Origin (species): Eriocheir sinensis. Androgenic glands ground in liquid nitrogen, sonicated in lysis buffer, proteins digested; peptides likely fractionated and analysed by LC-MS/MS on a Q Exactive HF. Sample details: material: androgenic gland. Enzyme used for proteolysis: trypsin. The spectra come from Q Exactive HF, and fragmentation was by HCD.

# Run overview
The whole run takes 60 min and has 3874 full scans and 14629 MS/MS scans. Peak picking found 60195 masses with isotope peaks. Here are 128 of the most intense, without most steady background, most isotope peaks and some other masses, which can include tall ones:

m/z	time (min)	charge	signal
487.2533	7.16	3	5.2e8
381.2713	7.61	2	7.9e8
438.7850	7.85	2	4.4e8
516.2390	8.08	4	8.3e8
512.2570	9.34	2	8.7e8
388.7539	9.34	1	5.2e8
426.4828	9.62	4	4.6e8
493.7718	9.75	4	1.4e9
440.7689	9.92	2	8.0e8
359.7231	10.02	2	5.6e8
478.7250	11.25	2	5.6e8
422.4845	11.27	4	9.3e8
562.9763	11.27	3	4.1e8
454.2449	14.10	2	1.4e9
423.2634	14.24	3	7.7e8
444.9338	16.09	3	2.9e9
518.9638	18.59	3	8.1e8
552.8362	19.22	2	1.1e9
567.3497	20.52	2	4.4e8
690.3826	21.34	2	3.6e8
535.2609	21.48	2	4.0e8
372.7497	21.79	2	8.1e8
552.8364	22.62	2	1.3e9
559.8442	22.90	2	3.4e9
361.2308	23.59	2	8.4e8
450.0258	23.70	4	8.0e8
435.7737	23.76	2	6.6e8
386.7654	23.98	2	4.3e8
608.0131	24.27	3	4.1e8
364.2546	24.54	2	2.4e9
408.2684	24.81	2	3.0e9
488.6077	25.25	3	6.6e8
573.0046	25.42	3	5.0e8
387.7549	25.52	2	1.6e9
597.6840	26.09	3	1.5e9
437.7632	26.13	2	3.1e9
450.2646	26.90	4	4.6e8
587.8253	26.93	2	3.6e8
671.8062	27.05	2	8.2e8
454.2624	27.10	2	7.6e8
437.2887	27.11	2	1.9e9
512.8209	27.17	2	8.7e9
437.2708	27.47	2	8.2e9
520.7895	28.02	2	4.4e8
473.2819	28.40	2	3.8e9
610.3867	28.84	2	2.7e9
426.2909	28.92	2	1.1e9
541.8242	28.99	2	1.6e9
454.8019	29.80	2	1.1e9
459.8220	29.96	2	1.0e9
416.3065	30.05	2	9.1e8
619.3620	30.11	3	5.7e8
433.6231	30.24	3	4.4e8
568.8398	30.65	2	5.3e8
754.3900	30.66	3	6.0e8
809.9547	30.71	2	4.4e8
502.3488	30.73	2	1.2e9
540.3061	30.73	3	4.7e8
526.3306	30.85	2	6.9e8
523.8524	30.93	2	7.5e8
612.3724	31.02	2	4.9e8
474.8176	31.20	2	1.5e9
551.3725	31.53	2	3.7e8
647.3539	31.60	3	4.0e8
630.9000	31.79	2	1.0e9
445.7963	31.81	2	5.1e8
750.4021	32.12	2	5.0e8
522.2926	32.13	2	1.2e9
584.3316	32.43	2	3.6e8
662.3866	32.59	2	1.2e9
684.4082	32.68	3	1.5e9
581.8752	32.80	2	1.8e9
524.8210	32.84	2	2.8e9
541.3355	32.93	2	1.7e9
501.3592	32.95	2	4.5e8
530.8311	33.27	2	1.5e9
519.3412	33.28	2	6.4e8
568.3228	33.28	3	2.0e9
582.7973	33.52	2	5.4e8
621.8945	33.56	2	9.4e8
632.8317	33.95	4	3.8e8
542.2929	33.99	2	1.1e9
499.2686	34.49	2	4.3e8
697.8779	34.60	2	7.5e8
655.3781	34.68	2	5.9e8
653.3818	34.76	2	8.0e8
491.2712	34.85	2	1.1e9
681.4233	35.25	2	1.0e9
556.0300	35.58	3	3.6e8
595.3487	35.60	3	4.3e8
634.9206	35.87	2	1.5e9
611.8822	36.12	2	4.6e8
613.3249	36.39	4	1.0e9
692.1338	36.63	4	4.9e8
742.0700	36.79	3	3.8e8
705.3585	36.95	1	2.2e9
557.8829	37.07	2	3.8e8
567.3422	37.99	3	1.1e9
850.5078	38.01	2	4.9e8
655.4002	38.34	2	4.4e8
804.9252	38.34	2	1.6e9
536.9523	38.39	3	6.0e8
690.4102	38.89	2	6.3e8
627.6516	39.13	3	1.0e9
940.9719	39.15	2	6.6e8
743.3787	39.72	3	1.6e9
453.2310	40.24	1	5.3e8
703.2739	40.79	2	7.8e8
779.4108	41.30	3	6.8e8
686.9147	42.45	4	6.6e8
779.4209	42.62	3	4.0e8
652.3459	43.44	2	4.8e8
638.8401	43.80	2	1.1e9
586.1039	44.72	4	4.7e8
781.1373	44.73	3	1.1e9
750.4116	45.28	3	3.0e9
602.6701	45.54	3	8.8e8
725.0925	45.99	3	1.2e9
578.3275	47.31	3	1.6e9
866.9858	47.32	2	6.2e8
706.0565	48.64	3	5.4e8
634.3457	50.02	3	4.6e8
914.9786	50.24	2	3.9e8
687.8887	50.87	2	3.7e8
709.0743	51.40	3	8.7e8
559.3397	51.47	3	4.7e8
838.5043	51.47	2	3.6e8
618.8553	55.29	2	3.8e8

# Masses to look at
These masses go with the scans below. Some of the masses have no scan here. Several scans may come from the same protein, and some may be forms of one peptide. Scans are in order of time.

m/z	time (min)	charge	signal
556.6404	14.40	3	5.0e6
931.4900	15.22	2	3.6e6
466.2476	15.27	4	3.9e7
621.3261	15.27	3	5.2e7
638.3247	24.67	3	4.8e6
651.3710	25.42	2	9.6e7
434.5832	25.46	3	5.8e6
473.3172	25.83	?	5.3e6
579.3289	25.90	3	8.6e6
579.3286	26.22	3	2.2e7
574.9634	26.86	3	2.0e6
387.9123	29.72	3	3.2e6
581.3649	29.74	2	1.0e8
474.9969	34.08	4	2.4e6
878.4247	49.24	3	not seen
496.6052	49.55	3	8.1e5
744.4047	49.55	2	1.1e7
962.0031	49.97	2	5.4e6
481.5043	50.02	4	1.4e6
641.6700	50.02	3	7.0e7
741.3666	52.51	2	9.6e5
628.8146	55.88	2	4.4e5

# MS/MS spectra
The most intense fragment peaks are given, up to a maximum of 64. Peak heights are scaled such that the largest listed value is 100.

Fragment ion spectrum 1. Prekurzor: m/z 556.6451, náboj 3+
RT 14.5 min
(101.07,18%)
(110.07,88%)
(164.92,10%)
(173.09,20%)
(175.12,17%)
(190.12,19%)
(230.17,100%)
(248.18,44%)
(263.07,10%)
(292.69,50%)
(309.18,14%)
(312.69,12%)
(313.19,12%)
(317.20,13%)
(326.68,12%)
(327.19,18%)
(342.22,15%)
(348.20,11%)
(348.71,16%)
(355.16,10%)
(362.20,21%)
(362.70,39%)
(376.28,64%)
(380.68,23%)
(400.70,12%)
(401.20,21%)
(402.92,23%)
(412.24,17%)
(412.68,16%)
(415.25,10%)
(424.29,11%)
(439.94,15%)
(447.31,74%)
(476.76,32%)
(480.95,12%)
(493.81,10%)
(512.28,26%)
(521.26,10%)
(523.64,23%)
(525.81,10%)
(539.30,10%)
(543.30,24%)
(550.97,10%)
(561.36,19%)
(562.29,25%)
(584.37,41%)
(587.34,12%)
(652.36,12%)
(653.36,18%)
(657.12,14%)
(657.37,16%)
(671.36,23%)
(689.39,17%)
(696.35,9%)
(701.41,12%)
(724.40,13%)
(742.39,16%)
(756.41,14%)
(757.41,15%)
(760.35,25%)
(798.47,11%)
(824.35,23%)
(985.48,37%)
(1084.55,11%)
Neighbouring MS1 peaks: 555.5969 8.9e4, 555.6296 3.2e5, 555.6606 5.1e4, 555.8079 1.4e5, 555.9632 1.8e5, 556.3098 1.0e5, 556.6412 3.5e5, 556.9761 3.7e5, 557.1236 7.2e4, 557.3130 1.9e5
Assignment: [TMT6plex]-SPEQAQDVHAK[TMT6plex]
Match confidence: 90%
Protein: Triosephosphate isomerase (E2IQA7, Eriocheir sinensis)
Identified fragments: {"101.07": "Q immonium", "110.07": "H immonium", "230.17": "whole tag", "292.69": "y3++", "317.20": "b1", "342.22": "y4++", "355.16": "PEQ internal", "376.28": "y1", "447.31": "y2", "543.30": "b3", "584.37": "y3", "671.36": "b4", "742.39": "b5", "798.47": "y5", "985.48": "b7", "1084.55": "b8"}

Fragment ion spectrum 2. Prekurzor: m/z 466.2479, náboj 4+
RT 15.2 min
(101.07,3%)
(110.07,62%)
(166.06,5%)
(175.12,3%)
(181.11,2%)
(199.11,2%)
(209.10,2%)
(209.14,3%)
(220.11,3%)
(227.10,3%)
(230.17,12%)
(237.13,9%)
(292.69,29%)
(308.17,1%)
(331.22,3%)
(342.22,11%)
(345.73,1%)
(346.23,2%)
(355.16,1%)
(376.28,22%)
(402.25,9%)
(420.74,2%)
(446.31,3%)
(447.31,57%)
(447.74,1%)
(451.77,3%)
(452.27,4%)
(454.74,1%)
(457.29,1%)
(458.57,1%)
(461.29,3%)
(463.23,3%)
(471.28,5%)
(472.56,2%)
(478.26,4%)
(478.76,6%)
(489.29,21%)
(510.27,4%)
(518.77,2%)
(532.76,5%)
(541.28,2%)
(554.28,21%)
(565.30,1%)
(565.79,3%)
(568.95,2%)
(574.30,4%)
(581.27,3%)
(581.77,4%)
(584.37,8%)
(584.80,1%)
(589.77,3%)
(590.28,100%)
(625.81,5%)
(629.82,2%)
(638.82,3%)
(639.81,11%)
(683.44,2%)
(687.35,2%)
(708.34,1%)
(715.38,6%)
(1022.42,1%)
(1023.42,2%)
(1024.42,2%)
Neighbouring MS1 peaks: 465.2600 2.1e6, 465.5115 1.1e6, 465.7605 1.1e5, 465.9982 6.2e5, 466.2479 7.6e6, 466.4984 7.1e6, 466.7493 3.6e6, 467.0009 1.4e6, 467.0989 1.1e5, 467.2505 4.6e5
Assignment: unknown

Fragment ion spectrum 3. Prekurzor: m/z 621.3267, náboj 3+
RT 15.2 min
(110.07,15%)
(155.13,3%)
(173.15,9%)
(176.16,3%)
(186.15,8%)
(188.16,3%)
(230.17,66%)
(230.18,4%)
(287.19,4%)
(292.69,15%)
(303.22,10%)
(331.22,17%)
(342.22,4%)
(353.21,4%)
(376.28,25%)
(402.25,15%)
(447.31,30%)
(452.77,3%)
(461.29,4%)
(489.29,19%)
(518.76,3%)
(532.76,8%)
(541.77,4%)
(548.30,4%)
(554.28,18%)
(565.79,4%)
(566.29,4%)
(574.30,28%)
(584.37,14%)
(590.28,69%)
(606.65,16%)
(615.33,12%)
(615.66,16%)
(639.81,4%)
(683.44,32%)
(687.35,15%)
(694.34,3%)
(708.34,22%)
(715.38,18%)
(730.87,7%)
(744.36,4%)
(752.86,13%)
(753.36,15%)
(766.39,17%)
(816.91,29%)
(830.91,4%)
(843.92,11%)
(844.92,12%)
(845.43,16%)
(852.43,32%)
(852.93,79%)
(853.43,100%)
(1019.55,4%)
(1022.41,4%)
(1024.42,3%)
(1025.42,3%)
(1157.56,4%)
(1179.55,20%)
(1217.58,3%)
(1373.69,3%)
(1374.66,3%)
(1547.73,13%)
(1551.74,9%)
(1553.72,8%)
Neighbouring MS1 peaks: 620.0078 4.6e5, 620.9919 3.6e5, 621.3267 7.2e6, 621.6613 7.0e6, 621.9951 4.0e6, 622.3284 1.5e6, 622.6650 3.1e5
Relative to scan 1, this peptide measures about 194.04 Da heavier. The peaks in common include that scan's y1, y2, y3, y3++ and y4++. Moved by the same mass: that scan's b7 to 1179.55 (b9 here).
Assignment: [TMT6plex]-TASPEQAQDVHAK[TMT6plex] and a sodium ion in place of a proton (+21.982 Da), position not fixed by the fragments
Match confidence: 90%
Protein: Triosephosphate isomerase (E2IQA7, Eriocheir sinensis)
Identified fragments: {"110.07": "H immonium", "230.17": "whole tag", "292.69": "y3++", "303.22": "a1", "331.22": "b1", "342.22": "y4++", "376.28": "y1", "402.25": "b2", "447.31": "y2", "461.29": "a3", "489.29": "b3", "565.79": "y8-NH3++", "566.29": "y8-NH3++ iso1", "574.30": "y8++", "584.37": "y3", "615.33": "prec-H2O+++", "615.66": "prec-NH3+++", "683.44": "y4", "687.35": "y10++", "708.34": "b11++", "715.38": "b5", "730.87": "y11++", "766.39": "y12++", "1019.55": "y7", "1179.55": "b9", "1373.69": "y10"}

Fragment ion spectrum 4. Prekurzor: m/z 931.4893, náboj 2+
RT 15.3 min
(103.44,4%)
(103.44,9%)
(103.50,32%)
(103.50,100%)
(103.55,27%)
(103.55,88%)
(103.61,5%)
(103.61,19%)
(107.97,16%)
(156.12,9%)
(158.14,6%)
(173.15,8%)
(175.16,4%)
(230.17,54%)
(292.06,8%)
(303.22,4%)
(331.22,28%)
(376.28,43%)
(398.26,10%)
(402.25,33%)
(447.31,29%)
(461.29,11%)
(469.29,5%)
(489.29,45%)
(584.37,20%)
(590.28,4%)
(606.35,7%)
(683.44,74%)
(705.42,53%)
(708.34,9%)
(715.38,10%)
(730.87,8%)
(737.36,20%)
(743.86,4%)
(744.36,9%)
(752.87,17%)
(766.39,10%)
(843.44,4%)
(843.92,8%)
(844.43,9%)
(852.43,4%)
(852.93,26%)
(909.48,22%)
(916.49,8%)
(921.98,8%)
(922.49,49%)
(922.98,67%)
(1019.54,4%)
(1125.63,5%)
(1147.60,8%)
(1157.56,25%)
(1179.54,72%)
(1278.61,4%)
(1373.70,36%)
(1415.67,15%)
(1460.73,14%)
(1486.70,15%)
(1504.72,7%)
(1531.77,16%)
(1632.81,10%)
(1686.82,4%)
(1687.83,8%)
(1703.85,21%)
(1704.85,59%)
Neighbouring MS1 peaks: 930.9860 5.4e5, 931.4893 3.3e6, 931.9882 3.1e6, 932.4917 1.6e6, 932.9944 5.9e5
The same neutral mass as scan 3, in a different charge state and at about the same time. The peaks in common include scan 3's y1, y2, y3, y4, y7, y10, y11++ and y12++.
Assignment: [TMT6plex]-TASPEQAQDVHAK[TMT6plex] and a sodium ion in place of a proton (+21.982 Da), position not fixed by the fragments
Match confidence: 90%
Protein: Triosephosphate isomerase (E2IQA7, Eriocheir sinensis)
Identified fragments: {"230.17": "whole tag", "303.22": "a1", "331.22": "b1", "376.28": "y1", "402.25": "b2", "447.31": "y2", "461.29": "a3", "489.29": "b3", "584.37": "y3", "683.44": "y4", "708.34": "b11++", "715.38": "b5", "730.87": "y11++", "743.86": "b12++", "766.39": "y12++", "843.44": "b6", "922.49": "prec-H2O++", "922.98": "prec-NH3++", "1019.54": "y7", "1147.60": "y8", "1179.54": "b9", "1278.61": "b10", "1373.70": "y10", "1415.67": "b11", "1460.73": "y11", "1486.70": "b12", "1531.77": "y12"}

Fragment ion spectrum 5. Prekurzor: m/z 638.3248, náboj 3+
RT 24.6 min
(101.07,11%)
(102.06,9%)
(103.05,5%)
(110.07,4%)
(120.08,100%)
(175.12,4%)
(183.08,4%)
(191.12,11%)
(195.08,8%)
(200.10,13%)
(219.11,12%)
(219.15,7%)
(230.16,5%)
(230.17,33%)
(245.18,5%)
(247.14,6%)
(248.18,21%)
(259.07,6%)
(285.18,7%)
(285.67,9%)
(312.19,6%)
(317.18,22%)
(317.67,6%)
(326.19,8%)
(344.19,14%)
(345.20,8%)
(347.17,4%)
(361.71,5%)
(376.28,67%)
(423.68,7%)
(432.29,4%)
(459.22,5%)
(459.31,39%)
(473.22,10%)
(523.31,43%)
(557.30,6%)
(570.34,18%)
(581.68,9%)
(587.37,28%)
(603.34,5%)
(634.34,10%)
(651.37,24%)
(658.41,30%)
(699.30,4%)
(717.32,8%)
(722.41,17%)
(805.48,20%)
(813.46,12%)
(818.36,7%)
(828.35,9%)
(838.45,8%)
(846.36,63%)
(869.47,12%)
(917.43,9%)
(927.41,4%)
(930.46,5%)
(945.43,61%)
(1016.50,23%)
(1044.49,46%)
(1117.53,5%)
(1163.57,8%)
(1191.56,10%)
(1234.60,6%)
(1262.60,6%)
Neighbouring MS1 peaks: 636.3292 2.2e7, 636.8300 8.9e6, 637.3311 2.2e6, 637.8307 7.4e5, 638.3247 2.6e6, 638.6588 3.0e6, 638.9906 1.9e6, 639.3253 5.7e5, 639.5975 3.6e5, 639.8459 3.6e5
Assignment: ESNRTEEVVFAQM[Oxidation]K[TMT6plex]
Match confidence: 99%
Protein: Triosephosphate isomerase (E2IQA7, Eriocheir sinensis)
Identified fragments: {"101.07": "Q immonium", "102.06": "a1", "120.08": "F immonium", "191.12": "FA-CO internal", "200.10": "AQ internal", "219.11": "FA internal", "219.15": "VF-CO internal", "230.17": "whole tag", "247.14": "VF internal", "317.67": "y3-NH3++", "326.19": "y3++", "347.17": "FAQ internal", "361.71": "y4++", "376.28": "y1", "423.68": "b7++", "459.31": "y2-CH4SO", "473.22": "b8++", "523.31": "y2", "587.37": "y3-CH4SO", "634.34": "y3-NH3", "651.37": "y3", "658.41": "y4-CH4SO", "699.30": "b6-H2O", "717.32": "b6", "722.41": "y4", "805.48": "y5-CH4SO", "818.36": "a7", "828.35": "b7-H2O", "846.36": "b7", "869.47": "y5", "917.43": "a8", "927.41": "b8-H2O", "945.43": "b8", "1016.50": "a9", "1044.49": "b9", "1163.57": "a10", "1191.56": "b10", "1234.60": "a11", "1262.60": "b11"}

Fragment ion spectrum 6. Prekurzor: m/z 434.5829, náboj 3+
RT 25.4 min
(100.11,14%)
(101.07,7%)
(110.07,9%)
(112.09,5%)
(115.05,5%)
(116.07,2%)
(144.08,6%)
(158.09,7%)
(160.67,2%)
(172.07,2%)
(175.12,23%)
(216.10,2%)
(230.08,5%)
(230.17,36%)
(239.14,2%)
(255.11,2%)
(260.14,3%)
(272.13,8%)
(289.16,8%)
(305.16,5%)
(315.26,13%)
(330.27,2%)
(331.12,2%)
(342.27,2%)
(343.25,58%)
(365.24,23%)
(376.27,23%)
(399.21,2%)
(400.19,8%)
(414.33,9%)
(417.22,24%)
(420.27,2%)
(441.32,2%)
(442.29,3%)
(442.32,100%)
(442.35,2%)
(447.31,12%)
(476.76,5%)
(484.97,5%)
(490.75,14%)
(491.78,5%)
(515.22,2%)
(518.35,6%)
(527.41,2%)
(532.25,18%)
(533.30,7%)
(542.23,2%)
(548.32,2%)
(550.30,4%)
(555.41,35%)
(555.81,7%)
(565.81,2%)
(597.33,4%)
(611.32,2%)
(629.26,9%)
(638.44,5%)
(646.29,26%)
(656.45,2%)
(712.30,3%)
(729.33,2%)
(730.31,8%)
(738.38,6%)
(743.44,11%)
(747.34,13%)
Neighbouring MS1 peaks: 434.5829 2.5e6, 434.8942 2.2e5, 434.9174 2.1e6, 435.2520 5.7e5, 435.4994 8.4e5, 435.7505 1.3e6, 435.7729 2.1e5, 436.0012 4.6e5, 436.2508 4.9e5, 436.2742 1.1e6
Assignment: [TMT6plex]-IVITNDQNR
Match confidence: 99%
Protein: Heat shock protein 70 (HSP70, A0AAF0Z394, Eriocheir sinensis)
Identified fragments: {"101.07": "Q immonium", "112.09": "R-NH3 immonium", "158.09": "y1-NH3", "175.12": "y1", "216.10": "TN internal", "230.08": "ND internal", "230.17": "whole tag", "272.13": "y2-NH3", "289.16": "y2", "315.26": "a1", "331.12": "TND internal", "343.25": "b1", "399.21": "y3-H2O", "400.19": "y3-NH3", "414.33": "a2", "417.22": "y3", "442.32": "b2", "515.22": "y4-NH3", "527.41": "a3", "532.25": "y4", "555.41": "b3", "629.26": "y5-NH3", "638.44": "b4-H2O", "646.29": "y5", "656.45": "b4", "729.33": "y6-H2O", "730.31": "y6-NH3", "747.34": "y6"}

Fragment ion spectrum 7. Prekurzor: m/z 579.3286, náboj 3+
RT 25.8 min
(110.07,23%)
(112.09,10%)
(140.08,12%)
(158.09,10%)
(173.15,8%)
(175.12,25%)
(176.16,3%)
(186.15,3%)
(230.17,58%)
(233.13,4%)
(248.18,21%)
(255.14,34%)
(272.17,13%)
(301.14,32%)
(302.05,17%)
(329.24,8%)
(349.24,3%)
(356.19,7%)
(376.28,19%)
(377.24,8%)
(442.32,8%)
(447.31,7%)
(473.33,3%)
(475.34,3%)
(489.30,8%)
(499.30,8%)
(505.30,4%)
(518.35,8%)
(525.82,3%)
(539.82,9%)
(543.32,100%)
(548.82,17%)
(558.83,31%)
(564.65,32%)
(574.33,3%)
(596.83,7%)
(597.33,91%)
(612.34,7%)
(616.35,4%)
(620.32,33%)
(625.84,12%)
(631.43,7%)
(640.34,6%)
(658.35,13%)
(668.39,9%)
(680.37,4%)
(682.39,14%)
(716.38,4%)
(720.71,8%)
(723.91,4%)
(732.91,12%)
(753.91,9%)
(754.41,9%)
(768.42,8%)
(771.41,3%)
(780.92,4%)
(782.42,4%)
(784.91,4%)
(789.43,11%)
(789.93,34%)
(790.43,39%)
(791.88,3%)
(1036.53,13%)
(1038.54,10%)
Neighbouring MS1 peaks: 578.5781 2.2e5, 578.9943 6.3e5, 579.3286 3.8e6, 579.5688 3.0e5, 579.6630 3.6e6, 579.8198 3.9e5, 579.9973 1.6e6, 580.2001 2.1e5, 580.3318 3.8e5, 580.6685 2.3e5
Assignment: [TMT6plex]-FQN[Deamidated]K[TMT6plex]TN[Deamidated]GITPR
Match confidence: 99%
Protein: Glycogen phosphorylase, muscle form (PYGM, P00489, Oryctolagus cuniculus), a common contaminant
Identified fragments: {"112.09": "R-NH3 immonium", "158.09": "y1-NH3", "175.12": "y1", "230.17": "whole tag", "255.14": "y2-NH3", "272.17": "y2", "349.24": "a1", "356.19": "y3-NH3", "377.24": "b1", "489.30": "b4++", "505.30": "b2", "539.82": "b5++", "543.32": "y5", "558.83": "y8++", "597.33": "b6++", "616.35": "y9++", "620.32": "b3", "625.84": "b7++", "640.34": "y6-H2O", "658.35": "y6", "680.37": "y10++", "682.39": "b8++", "723.91": "b9-H2O++", "732.91": "b9++"}

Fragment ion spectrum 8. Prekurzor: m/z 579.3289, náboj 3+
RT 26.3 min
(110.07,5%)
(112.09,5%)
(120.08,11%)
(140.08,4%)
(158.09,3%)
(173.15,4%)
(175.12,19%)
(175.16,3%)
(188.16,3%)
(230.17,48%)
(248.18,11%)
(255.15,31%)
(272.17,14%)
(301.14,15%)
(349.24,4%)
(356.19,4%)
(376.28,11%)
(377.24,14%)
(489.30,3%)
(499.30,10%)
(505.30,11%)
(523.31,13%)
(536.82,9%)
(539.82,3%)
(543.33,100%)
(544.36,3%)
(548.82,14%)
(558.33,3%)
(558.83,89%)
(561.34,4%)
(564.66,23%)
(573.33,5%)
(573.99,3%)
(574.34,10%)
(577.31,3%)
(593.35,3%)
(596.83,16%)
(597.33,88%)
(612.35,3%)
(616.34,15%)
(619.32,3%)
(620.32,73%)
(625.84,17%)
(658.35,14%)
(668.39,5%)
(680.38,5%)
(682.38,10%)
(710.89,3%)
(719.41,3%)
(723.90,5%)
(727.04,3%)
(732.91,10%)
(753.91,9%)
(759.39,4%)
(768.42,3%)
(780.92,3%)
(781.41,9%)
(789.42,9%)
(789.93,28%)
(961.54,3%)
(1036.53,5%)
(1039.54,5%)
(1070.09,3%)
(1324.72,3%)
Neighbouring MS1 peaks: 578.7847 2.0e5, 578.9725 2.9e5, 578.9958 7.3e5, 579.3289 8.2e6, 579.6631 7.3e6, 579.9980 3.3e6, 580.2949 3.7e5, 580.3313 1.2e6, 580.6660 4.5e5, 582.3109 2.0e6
Same precursor as scan 7. The peaks in common include scan 7's b9++, y1, y2, y5, y6, y8++, y9++ and y10++.
Assignment: [TMT6plex]-FQN[Deamidated]K[TMT6plex]TN[Deamidated]GITPR
Match confidence: 99%
Protein: Glycogen phosphorylase, muscle form (PYGM, P00489, Oryctolagus cuniculus), a common contaminant
Identified fragments: {"112.09": "R-NH3 immonium", "120.08": "F immonium", "158.09": "y1-NH3", "175.12": "y1", "230.17": "whole tag", "255.15": "y2-NH3", "272.17": "y2", "349.24": "a1", "356.19": "y3-NH3", "377.24": "b1", "489.30": "b4++", "505.30": "b2", "539.82": "b5++", "543.33": "y5", "558.83": "y8++", "573.33": "prec-H2O+++", "574.34": "N[Deamidated]K[TMT6plex]T internal", "597.33": "b6++", "616.34": "y9++", "620.32": "b3", "625.84": "b7++", "658.35": "y6", "680.38": "y10++", "682.38": "b8++", "723.90": "b9-H2O++", "732.91": "b9++", "759.39": "y7"}

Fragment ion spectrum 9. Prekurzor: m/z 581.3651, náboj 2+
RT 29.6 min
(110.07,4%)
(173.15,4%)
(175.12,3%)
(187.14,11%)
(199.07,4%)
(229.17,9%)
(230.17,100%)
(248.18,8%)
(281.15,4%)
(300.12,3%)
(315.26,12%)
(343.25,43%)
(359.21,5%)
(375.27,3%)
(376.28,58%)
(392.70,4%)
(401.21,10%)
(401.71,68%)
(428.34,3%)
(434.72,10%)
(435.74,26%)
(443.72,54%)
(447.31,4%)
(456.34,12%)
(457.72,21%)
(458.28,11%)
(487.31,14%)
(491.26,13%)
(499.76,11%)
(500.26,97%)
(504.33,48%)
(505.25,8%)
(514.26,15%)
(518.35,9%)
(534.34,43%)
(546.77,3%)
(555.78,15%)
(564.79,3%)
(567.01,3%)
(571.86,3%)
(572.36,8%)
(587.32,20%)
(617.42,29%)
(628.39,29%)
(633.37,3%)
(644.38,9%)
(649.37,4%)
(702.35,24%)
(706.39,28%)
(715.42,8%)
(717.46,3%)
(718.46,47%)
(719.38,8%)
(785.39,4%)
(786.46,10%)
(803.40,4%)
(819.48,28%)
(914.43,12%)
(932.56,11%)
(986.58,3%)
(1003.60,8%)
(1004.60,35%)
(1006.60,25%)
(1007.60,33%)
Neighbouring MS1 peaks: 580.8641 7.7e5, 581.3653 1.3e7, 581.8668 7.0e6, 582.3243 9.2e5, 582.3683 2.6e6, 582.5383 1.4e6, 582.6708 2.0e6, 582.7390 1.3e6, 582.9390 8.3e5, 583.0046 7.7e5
Assignment: [TMT6plex]-LIGDSAK[TMT6plex]
Match confidence: 98%
Protein: Heat shock protein 70 (HSP70, A0AAF0Z394, Eriocheir sinensis)
Identified fragments: {"230.17": "whole tag", "315.26": "a1", "343.25": "b1", "376.28": "y1", "428.34": "a2", "447.31": "y2", "456.34": "b2", "534.34": "y3", "572.36": "prec-H2O++", "628.39": "b4", "649.37": "y4", "706.39": "y5", "715.42": "b5", "786.46": "b6", "819.48": "y6"}

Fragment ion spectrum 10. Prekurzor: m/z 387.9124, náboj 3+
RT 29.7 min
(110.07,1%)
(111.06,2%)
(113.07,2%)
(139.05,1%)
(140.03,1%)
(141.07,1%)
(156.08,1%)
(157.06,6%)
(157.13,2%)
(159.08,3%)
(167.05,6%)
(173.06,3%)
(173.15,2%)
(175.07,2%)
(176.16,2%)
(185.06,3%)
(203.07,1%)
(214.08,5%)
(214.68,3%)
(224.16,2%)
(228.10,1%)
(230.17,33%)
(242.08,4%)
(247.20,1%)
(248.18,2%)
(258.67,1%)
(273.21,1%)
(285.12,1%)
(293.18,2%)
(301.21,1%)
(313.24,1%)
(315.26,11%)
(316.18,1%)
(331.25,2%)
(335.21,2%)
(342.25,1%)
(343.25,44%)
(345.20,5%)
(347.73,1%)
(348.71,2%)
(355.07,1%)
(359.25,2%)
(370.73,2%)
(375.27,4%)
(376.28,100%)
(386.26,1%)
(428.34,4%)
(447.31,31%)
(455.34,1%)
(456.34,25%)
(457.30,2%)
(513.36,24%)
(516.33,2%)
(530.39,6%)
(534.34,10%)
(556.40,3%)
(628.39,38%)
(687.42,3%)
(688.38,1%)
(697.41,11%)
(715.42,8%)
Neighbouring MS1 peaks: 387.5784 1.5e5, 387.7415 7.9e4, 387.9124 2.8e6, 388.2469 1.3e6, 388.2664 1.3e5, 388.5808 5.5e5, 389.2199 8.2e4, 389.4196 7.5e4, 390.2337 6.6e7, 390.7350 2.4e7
The same neutral mass as scan 9, at another charge and at about the same time. The peaks in common include scan 9's b1, b2, b4, b5, y1, y2 and y3.
Assignment: [TMT6plex]-LIGDSAK[TMT6plex]
Match confidence: 95%
Protein: Heat shock protein 70 (HSP70, A0AAF0Z394, Eriocheir sinensis)
Identified fragments: {"141.07": "SA-H2O internal", "159.08": "SA internal", "173.06": "GD internal", "175.07": "DS-CO internal", "185.06": "DS-H2O internal", "203.07": "DS internal", "224.16": "y2++", "230.17": "whole tag", "258.67": "y3-H2O++", "315.26": "a1", "316.18": "y4-H2O++", "343.25": "b1", "359.25": "y1-NH3", "376.28": "y1", "428.34": "a2", "447.31": "y2", "456.34": "b2", "513.36": "b3", "516.33": "y3-H2O", "534.34": "y3", "628.39": "b4", "687.42": "a5", "688.38": "y5-H2O", "697.41": "b5-H2O", "715.42": "b5"}

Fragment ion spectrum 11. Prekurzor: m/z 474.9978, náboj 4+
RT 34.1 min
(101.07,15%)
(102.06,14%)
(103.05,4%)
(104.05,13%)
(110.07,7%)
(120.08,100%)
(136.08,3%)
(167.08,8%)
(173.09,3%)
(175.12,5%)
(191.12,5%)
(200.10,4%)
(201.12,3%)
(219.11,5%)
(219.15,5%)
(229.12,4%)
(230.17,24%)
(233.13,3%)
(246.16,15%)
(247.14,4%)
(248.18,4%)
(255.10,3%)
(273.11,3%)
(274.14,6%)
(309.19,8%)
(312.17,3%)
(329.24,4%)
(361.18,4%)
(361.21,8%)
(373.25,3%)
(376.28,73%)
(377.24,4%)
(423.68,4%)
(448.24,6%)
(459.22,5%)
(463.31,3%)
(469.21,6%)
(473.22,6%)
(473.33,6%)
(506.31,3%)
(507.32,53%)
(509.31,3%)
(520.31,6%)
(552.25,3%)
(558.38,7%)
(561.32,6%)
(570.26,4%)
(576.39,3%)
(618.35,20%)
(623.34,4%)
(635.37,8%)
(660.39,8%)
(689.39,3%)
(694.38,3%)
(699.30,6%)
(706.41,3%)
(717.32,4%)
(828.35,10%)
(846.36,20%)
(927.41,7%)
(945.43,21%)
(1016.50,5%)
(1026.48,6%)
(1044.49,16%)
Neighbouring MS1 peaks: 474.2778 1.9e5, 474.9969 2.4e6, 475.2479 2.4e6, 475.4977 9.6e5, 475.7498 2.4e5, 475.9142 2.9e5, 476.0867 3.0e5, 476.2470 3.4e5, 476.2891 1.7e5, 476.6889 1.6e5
Against scan 5, the neutral mass is about 15.99 Da lighter. Recurring here: scan 5's b6, b7, b7++, b8, b8++, b9 and y1. Shifted by that mass: scan 5's y2 to 507.32, y3 to 635.37, y4 to 706.41.
Assignment: ESNRTEEVVFAQMK[TMT6plex]
Match confidence: 99%
Protein: Triosephosphate isomerase (E2IQA7, Eriocheir sinensis)
Identified fragments: {"101.07": "Q immonium", "102.06": "a1", "104.05": "M immonium", "120.08": "F immonium", "191.12": "FA-CO internal", "200.10": "AQ internal", "201.12": "EV-CO internal", "219.11": "FA internal", "219.15": "VF-CO internal", "229.12": "EV internal", "230.17": "whole tag", "247.14": "VF internal", "376.28": "y1", "423.68": "b7++", "469.21": "b4-H2O", "473.22": "b8++", "507.32": "y2", "570.26": "b5-H2O", "618.35": "y3-NH3", "635.37": "y3", "689.39": "y4-NH3", "699.30": "b6-H2O", "706.41": "y4", "717.32": "b6", "828.35": "b7-H2O", "846.36": "b7", "927.41": "b8-H2O", "945.43": "b8", "1016.50": "a9", "1026.48": "b9-H2O", "1044.49": "b9"}

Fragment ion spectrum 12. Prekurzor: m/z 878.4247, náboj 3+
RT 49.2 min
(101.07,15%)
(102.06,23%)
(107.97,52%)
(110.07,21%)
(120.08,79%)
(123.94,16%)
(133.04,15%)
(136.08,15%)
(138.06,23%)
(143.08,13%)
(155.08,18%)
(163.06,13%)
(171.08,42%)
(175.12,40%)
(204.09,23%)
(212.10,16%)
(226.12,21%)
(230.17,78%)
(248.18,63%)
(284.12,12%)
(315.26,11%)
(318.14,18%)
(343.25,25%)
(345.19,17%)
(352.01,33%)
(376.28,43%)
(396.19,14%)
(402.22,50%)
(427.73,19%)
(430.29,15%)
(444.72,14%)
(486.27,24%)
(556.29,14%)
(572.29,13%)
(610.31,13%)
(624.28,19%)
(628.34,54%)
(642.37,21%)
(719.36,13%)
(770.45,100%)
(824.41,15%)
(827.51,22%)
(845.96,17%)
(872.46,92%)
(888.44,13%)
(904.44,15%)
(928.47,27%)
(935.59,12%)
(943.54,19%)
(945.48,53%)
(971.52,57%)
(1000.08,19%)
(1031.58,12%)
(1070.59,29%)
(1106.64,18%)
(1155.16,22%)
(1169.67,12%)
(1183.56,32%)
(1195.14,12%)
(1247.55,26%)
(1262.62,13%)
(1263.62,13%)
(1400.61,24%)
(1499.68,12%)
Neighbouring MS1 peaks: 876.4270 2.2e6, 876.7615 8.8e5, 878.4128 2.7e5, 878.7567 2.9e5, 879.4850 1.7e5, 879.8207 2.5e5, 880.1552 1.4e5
Assignment: [TMT6plex]-LSPDTEVVVGC[Carbamidomethyl]PQC[Carbamidomethyl]YLM[Oxidation]YTR
Match confidence: 90%
Protein: Triosephosphate isomerase (E2IQA7, Eriocheir sinensis)
Identified fragments: {"101.07": "Q immonium", "102.06": "E immonium", "133.04": "C(cam) immonium", "136.08": "Y immonium", "175.12": "y1", "230.17": "whole tag", "315.26": "a1", "343.25": "b1", "430.29": "b2", "624.28": "y9++", "642.37": "b4", "872.46": "b6", "971.52": "b7", "1070.59": "b8", "1169.67": "b9", "1183.56": "y9-CH4SO", "1247.55": "y9", "1400.61": "y11-CH4SO", "1499.68": "y12-CH4SO"}

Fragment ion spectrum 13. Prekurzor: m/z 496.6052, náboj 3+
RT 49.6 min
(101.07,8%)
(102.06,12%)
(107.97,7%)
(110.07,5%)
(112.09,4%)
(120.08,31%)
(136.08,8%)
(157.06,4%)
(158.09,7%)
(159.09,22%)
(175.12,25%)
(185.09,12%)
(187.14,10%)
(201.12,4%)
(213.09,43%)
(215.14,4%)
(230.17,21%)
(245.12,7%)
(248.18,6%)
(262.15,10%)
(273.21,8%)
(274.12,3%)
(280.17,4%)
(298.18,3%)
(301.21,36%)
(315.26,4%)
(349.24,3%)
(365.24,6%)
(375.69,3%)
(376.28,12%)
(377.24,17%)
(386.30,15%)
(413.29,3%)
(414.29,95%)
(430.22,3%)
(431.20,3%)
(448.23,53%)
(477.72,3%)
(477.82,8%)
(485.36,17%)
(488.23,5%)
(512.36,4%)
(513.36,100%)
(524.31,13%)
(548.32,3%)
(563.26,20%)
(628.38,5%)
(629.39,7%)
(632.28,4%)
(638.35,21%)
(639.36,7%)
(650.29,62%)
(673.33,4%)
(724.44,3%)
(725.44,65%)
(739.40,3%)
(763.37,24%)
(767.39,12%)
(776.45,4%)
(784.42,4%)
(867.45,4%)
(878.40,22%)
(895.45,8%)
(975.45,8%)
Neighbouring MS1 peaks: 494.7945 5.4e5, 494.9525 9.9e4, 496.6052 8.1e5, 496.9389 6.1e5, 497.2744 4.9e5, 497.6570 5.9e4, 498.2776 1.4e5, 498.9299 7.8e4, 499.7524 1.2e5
Assignment: [TMT6plex]-ALVPN[Deamidated]ISDWSR
Match confidence: 99%
Protein: Triosephosphate isomerase (E2IQA7, Eriocheir sinensis)
Identified fragments: {"112.09": "R-NH3 immonium", "158.09": "y1-NH3", "159.09": "W immonium", "175.12": "y1", "185.09": "PN[Deamidated]-CO internal", "201.12": "IS internal", "213.09": "PN[Deamidated] internal", "230.17": "whole tag", "245.12": "y2-NH3", "262.15": "y2", "273.21": "a1", "274.12": "WS internal", "301.21": "b1", "386.30": "a2", "414.29": "b2", "430.22": "y3-H2O", "431.20": "y3-NH3", "448.23": "y3", "485.36": "a3", "488.23": "y8++", "513.36": "b3", "563.26": "y4", "632.28": "y5-H2O", "650.29": "y5", "725.44": "b5", "763.37": "y6", "878.40": "y7", "975.45": "y8"}

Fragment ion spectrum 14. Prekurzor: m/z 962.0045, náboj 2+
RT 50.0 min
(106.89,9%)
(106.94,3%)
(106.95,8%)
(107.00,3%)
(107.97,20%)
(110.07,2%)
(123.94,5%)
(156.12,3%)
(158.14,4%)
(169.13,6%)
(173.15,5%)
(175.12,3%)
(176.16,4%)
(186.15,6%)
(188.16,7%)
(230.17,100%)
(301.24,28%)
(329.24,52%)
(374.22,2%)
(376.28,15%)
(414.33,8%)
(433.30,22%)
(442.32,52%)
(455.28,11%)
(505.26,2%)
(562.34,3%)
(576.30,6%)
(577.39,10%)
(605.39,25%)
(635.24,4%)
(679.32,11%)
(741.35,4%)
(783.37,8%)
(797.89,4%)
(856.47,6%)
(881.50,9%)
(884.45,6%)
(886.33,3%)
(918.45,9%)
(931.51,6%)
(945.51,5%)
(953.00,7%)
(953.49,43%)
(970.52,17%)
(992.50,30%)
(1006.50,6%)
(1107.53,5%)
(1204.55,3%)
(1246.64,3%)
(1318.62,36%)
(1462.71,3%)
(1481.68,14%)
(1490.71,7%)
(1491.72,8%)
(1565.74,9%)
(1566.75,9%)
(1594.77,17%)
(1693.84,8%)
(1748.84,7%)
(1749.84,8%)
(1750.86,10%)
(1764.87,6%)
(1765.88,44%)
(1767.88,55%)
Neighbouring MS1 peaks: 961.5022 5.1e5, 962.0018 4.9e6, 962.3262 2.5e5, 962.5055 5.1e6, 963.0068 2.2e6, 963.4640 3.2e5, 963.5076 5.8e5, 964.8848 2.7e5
Assignment: [TMT6plex]-VLYPNDNFFEGK[TMT6plex] and a sodium ion in place of a proton (+21.982 Da), position not fixed by the fragments
Match confidence: 90%
Protein: Glycogen phosphorylase, muscle form (PYGM, P00489, Oryctolagus cuniculus), a common contaminant
Identified fragments: {"230.17": "whole tag", "301.24": "a1", "329.24": "b1", "376.28": "y1", "414.33": "a2", "433.30": "y2", "442.32": "b2", "562.34": "y3", "577.39": "a3", "605.39": "b3", "741.35": "y10++", "797.89": "y11++", "856.47": "y5", "953.00": "prec-H2O++", "953.49": "b6", "970.52": "y6", "1107.53": "y7", "1204.55": "y8-NH3", "1318.62": "y9", "1462.71": "a10", "1481.68": "y10", "1490.71": "b10", "1491.72": "b10 iso1", "1594.77": "y11"}

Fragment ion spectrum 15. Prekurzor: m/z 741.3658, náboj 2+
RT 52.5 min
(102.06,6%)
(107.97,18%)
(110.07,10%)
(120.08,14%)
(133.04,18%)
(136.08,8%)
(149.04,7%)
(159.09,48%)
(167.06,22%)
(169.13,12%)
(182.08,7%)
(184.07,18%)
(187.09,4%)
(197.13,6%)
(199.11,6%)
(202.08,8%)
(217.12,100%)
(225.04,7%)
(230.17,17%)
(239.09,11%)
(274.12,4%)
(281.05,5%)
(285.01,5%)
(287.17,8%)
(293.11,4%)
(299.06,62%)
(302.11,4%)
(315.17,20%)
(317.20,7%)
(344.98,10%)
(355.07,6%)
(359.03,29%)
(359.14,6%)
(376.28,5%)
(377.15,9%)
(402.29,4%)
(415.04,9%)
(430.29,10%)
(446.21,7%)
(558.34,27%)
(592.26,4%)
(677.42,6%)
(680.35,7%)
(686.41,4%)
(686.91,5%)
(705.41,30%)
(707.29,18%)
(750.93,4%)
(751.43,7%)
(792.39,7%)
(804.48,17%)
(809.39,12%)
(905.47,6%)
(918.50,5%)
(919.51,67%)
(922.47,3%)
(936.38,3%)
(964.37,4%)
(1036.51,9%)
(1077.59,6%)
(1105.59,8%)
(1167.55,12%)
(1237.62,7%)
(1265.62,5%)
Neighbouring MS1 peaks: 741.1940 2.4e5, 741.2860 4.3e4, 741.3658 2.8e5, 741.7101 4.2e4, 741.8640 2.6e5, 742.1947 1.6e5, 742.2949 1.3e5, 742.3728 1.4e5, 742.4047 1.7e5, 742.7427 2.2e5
Assignment: [TMT6plex]-SIQFVDWC[Carbamidomethyl]PT
Match confidence: 99%
Protein: a variant or close relative of Tubulin alpha chain (TUBA, A0A1L1WPD3, Eriocheir sinensis)
Identified fragments: {"102.06": "y1-H2O", "120.08": "F immonium", "133.04": "C(cam) immonium", "159.09": "W immonium", "199.11": "y2-H2O", "217.12": "y2", "230.17": "whole tag", "274.12": "DW-CO internal", "302.11": "DW internal", "317.20": "b1", "359.14": "y3-H2O", "377.15": "y3", "402.29": "a2", "430.29": "b2", "558.34": "b3", "677.42": "a4", "705.41": "b4", "804.48": "b5", "919.51": "b6", "1077.59": "a7", "1105.59": "b7", "1237.62": "a8", "1265.62": "b8"}

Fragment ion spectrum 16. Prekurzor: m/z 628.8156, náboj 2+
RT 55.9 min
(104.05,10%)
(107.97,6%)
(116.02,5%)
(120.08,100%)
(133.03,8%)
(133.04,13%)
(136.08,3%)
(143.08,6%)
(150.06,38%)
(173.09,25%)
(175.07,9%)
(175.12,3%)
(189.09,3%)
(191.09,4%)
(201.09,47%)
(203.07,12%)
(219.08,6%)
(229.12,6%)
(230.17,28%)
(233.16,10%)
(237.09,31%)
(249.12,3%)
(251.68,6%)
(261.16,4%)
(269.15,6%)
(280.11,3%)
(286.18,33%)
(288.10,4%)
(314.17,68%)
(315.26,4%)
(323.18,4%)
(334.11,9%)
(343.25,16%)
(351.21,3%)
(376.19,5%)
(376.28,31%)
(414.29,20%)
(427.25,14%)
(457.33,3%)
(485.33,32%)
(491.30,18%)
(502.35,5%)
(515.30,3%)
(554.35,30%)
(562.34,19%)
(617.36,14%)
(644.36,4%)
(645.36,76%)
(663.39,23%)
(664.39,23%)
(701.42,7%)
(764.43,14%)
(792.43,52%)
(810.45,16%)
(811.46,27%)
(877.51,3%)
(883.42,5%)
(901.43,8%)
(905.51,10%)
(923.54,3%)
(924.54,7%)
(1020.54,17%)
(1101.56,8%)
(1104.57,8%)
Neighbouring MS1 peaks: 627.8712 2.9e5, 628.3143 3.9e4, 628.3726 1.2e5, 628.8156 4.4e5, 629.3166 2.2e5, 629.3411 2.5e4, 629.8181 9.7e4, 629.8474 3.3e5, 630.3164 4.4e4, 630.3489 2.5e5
Assignment: [TMT6plex]-LAAC[Carbamidomethyl]FLDSM
Match confidence: 99%
Protein: Glycogen phosphorylase, muscle form (PYGM, P00489, Oryctolagus cuniculus), a common contaminant
Identified fragments: {"104.05": "M immonium", "120.08": "F immonium", "133.04": "C(cam) immonium", "143.08": "AA internal", "150.06": "y1", "175.07": "DS-CO internal", "203.07": "DS internal", "219.08": "y2-H2O", "229.12": "LD internal", "230.17": "whole tag", "233.16": "FL-CO internal", "237.09": "y2", "261.16": "FL internal", "315.26": "a1", "334.11": "y3-H2O", "343.25": "b1", "376.19": "FLD internal", "414.29": "b2", "457.33": "a3", "485.33": "b3", "617.36": "a4", "645.36": "b4", "764.43": "a5", "792.43": "b5", "877.51": "a6", "905.51": "b6", "1020.54": "b7"}

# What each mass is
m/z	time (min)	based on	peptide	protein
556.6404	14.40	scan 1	[TMT6plex]-SPEQAQDVHAK[TMT6plex]	Triosephosphate isomerase (E2IQA7)
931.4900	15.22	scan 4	[TMT6plex]-TASPEQAQDVHAK[TMT6plex] with a sodium ion in place of a proton (+21.982 Da); the site is not settled	Triosephosphate isomerase (E2IQA7)
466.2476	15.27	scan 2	unlabelled	-
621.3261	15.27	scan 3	[TMT6plex]-TASPEQAQDVHAK[TMT6plex] + a sodium ion in place of a proton (+21.982 Da) (site open)	Triosephosphate isomerase (E2IQA7)
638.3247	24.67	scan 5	ESNRTEEVVFAQM[Oxidation]K[TMT6plex]	Triosephosphate isomerase (E2IQA7)
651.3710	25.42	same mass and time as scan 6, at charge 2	[TMT6plex]-IVITNDQNR	HSP70
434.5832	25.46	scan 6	[TMT6plex]-IVITNDQNR	HSP70
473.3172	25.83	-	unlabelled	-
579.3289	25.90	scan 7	[TMT6plex]-FQN[Deamidated]K[TMT6plex]TN[Deamidated]GITPR	PYGM of Oryctolagus cuniculus, a contaminant
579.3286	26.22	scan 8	[TMT6plex]-FQN[Deamidated]K[TMT6plex]TN[Deamidated]GITPR	PYGM of Oryctolagus cuniculus, a contaminant
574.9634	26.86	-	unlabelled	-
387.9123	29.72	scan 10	[TMT6plex]-LIGDSAK[TMT6plex]	HSP70
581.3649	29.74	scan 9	[TMT6plex]-LIGDSAK[TMT6plex]	HSP70
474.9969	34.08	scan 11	ESNRTEEVVFAQMK[TMT6plex]	Triosephosphate isomerase (E2IQA7)
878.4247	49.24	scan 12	[TMT6plex]-LSPDTEVVVGC[Carbamidomethyl]PQC[Carbamidomethyl]YLM[Oxidation]YTR	Triosephosphate isomerase (E2IQA7)
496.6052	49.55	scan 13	[TMT6plex]-ALVPN[Deamidated]ISDWSR	Triosephosphate isomerase (E2IQA7)
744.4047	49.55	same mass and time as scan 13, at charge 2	[TMT6plex]-ALVPN[Deamidated]ISDWSR	Triosephosphate isomerase (E2IQA7)
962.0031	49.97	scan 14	[TMT6plex]-VLYPNDNFFEGK[TMT6plex] + a sodium ion in place of a proton (+21.982 Da) (site open)	PYGM of Oryctolagus cuniculus, a contaminant
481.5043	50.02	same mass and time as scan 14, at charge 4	[TMT6plex]-VLYPNDNFFEGK[TMT6plex] plus a sodium ion in place of a proton (+21.982 Da), site not determined	PYGM of Oryctolagus cuniculus, a contaminant
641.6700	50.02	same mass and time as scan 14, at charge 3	[TMT6plex]-VLYPNDNFFEGK[TMT6plex] + a sodium ion in place of a proton (+21.982 Da) (site open)	PYGM of Oryctolagus cuniculus, a contaminant
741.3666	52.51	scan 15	[TMT6plex]-SIQFVDWC[Carbamidomethyl]PT	a variant or close relative of TUBA
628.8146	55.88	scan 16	[TMT6plex]-LAAC[Carbamidomethyl]FLDSM	PYGM of Oryctolagus cuniculus, a contaminant

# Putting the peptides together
- Scans 1, 3, 4, 5, 11, 12 and 13: 5 peptides of Triosephosphate isomerase (E2IQA7, Eriocheir sinensis). These scans cover residues 33-52, 135-159 and 175-187 of its 248 residues.
- Scans 6, 9 and 10: 2 peptides of Heat shock protein 70 (HSP70, A0AAF0Z394, Eriocheir sinensis). These scans cover residues 75-81 and 523-531 of its 654 residues.
- Scans 7, 8, 14 and 16: 3 peptides of Glycogen phosphorylase, muscle form (PYGM, P00489, Oryctolagus cuniculus), a common contaminant. These scans cover residues 140-148, 279-290 and 480-490 of its 843 residues.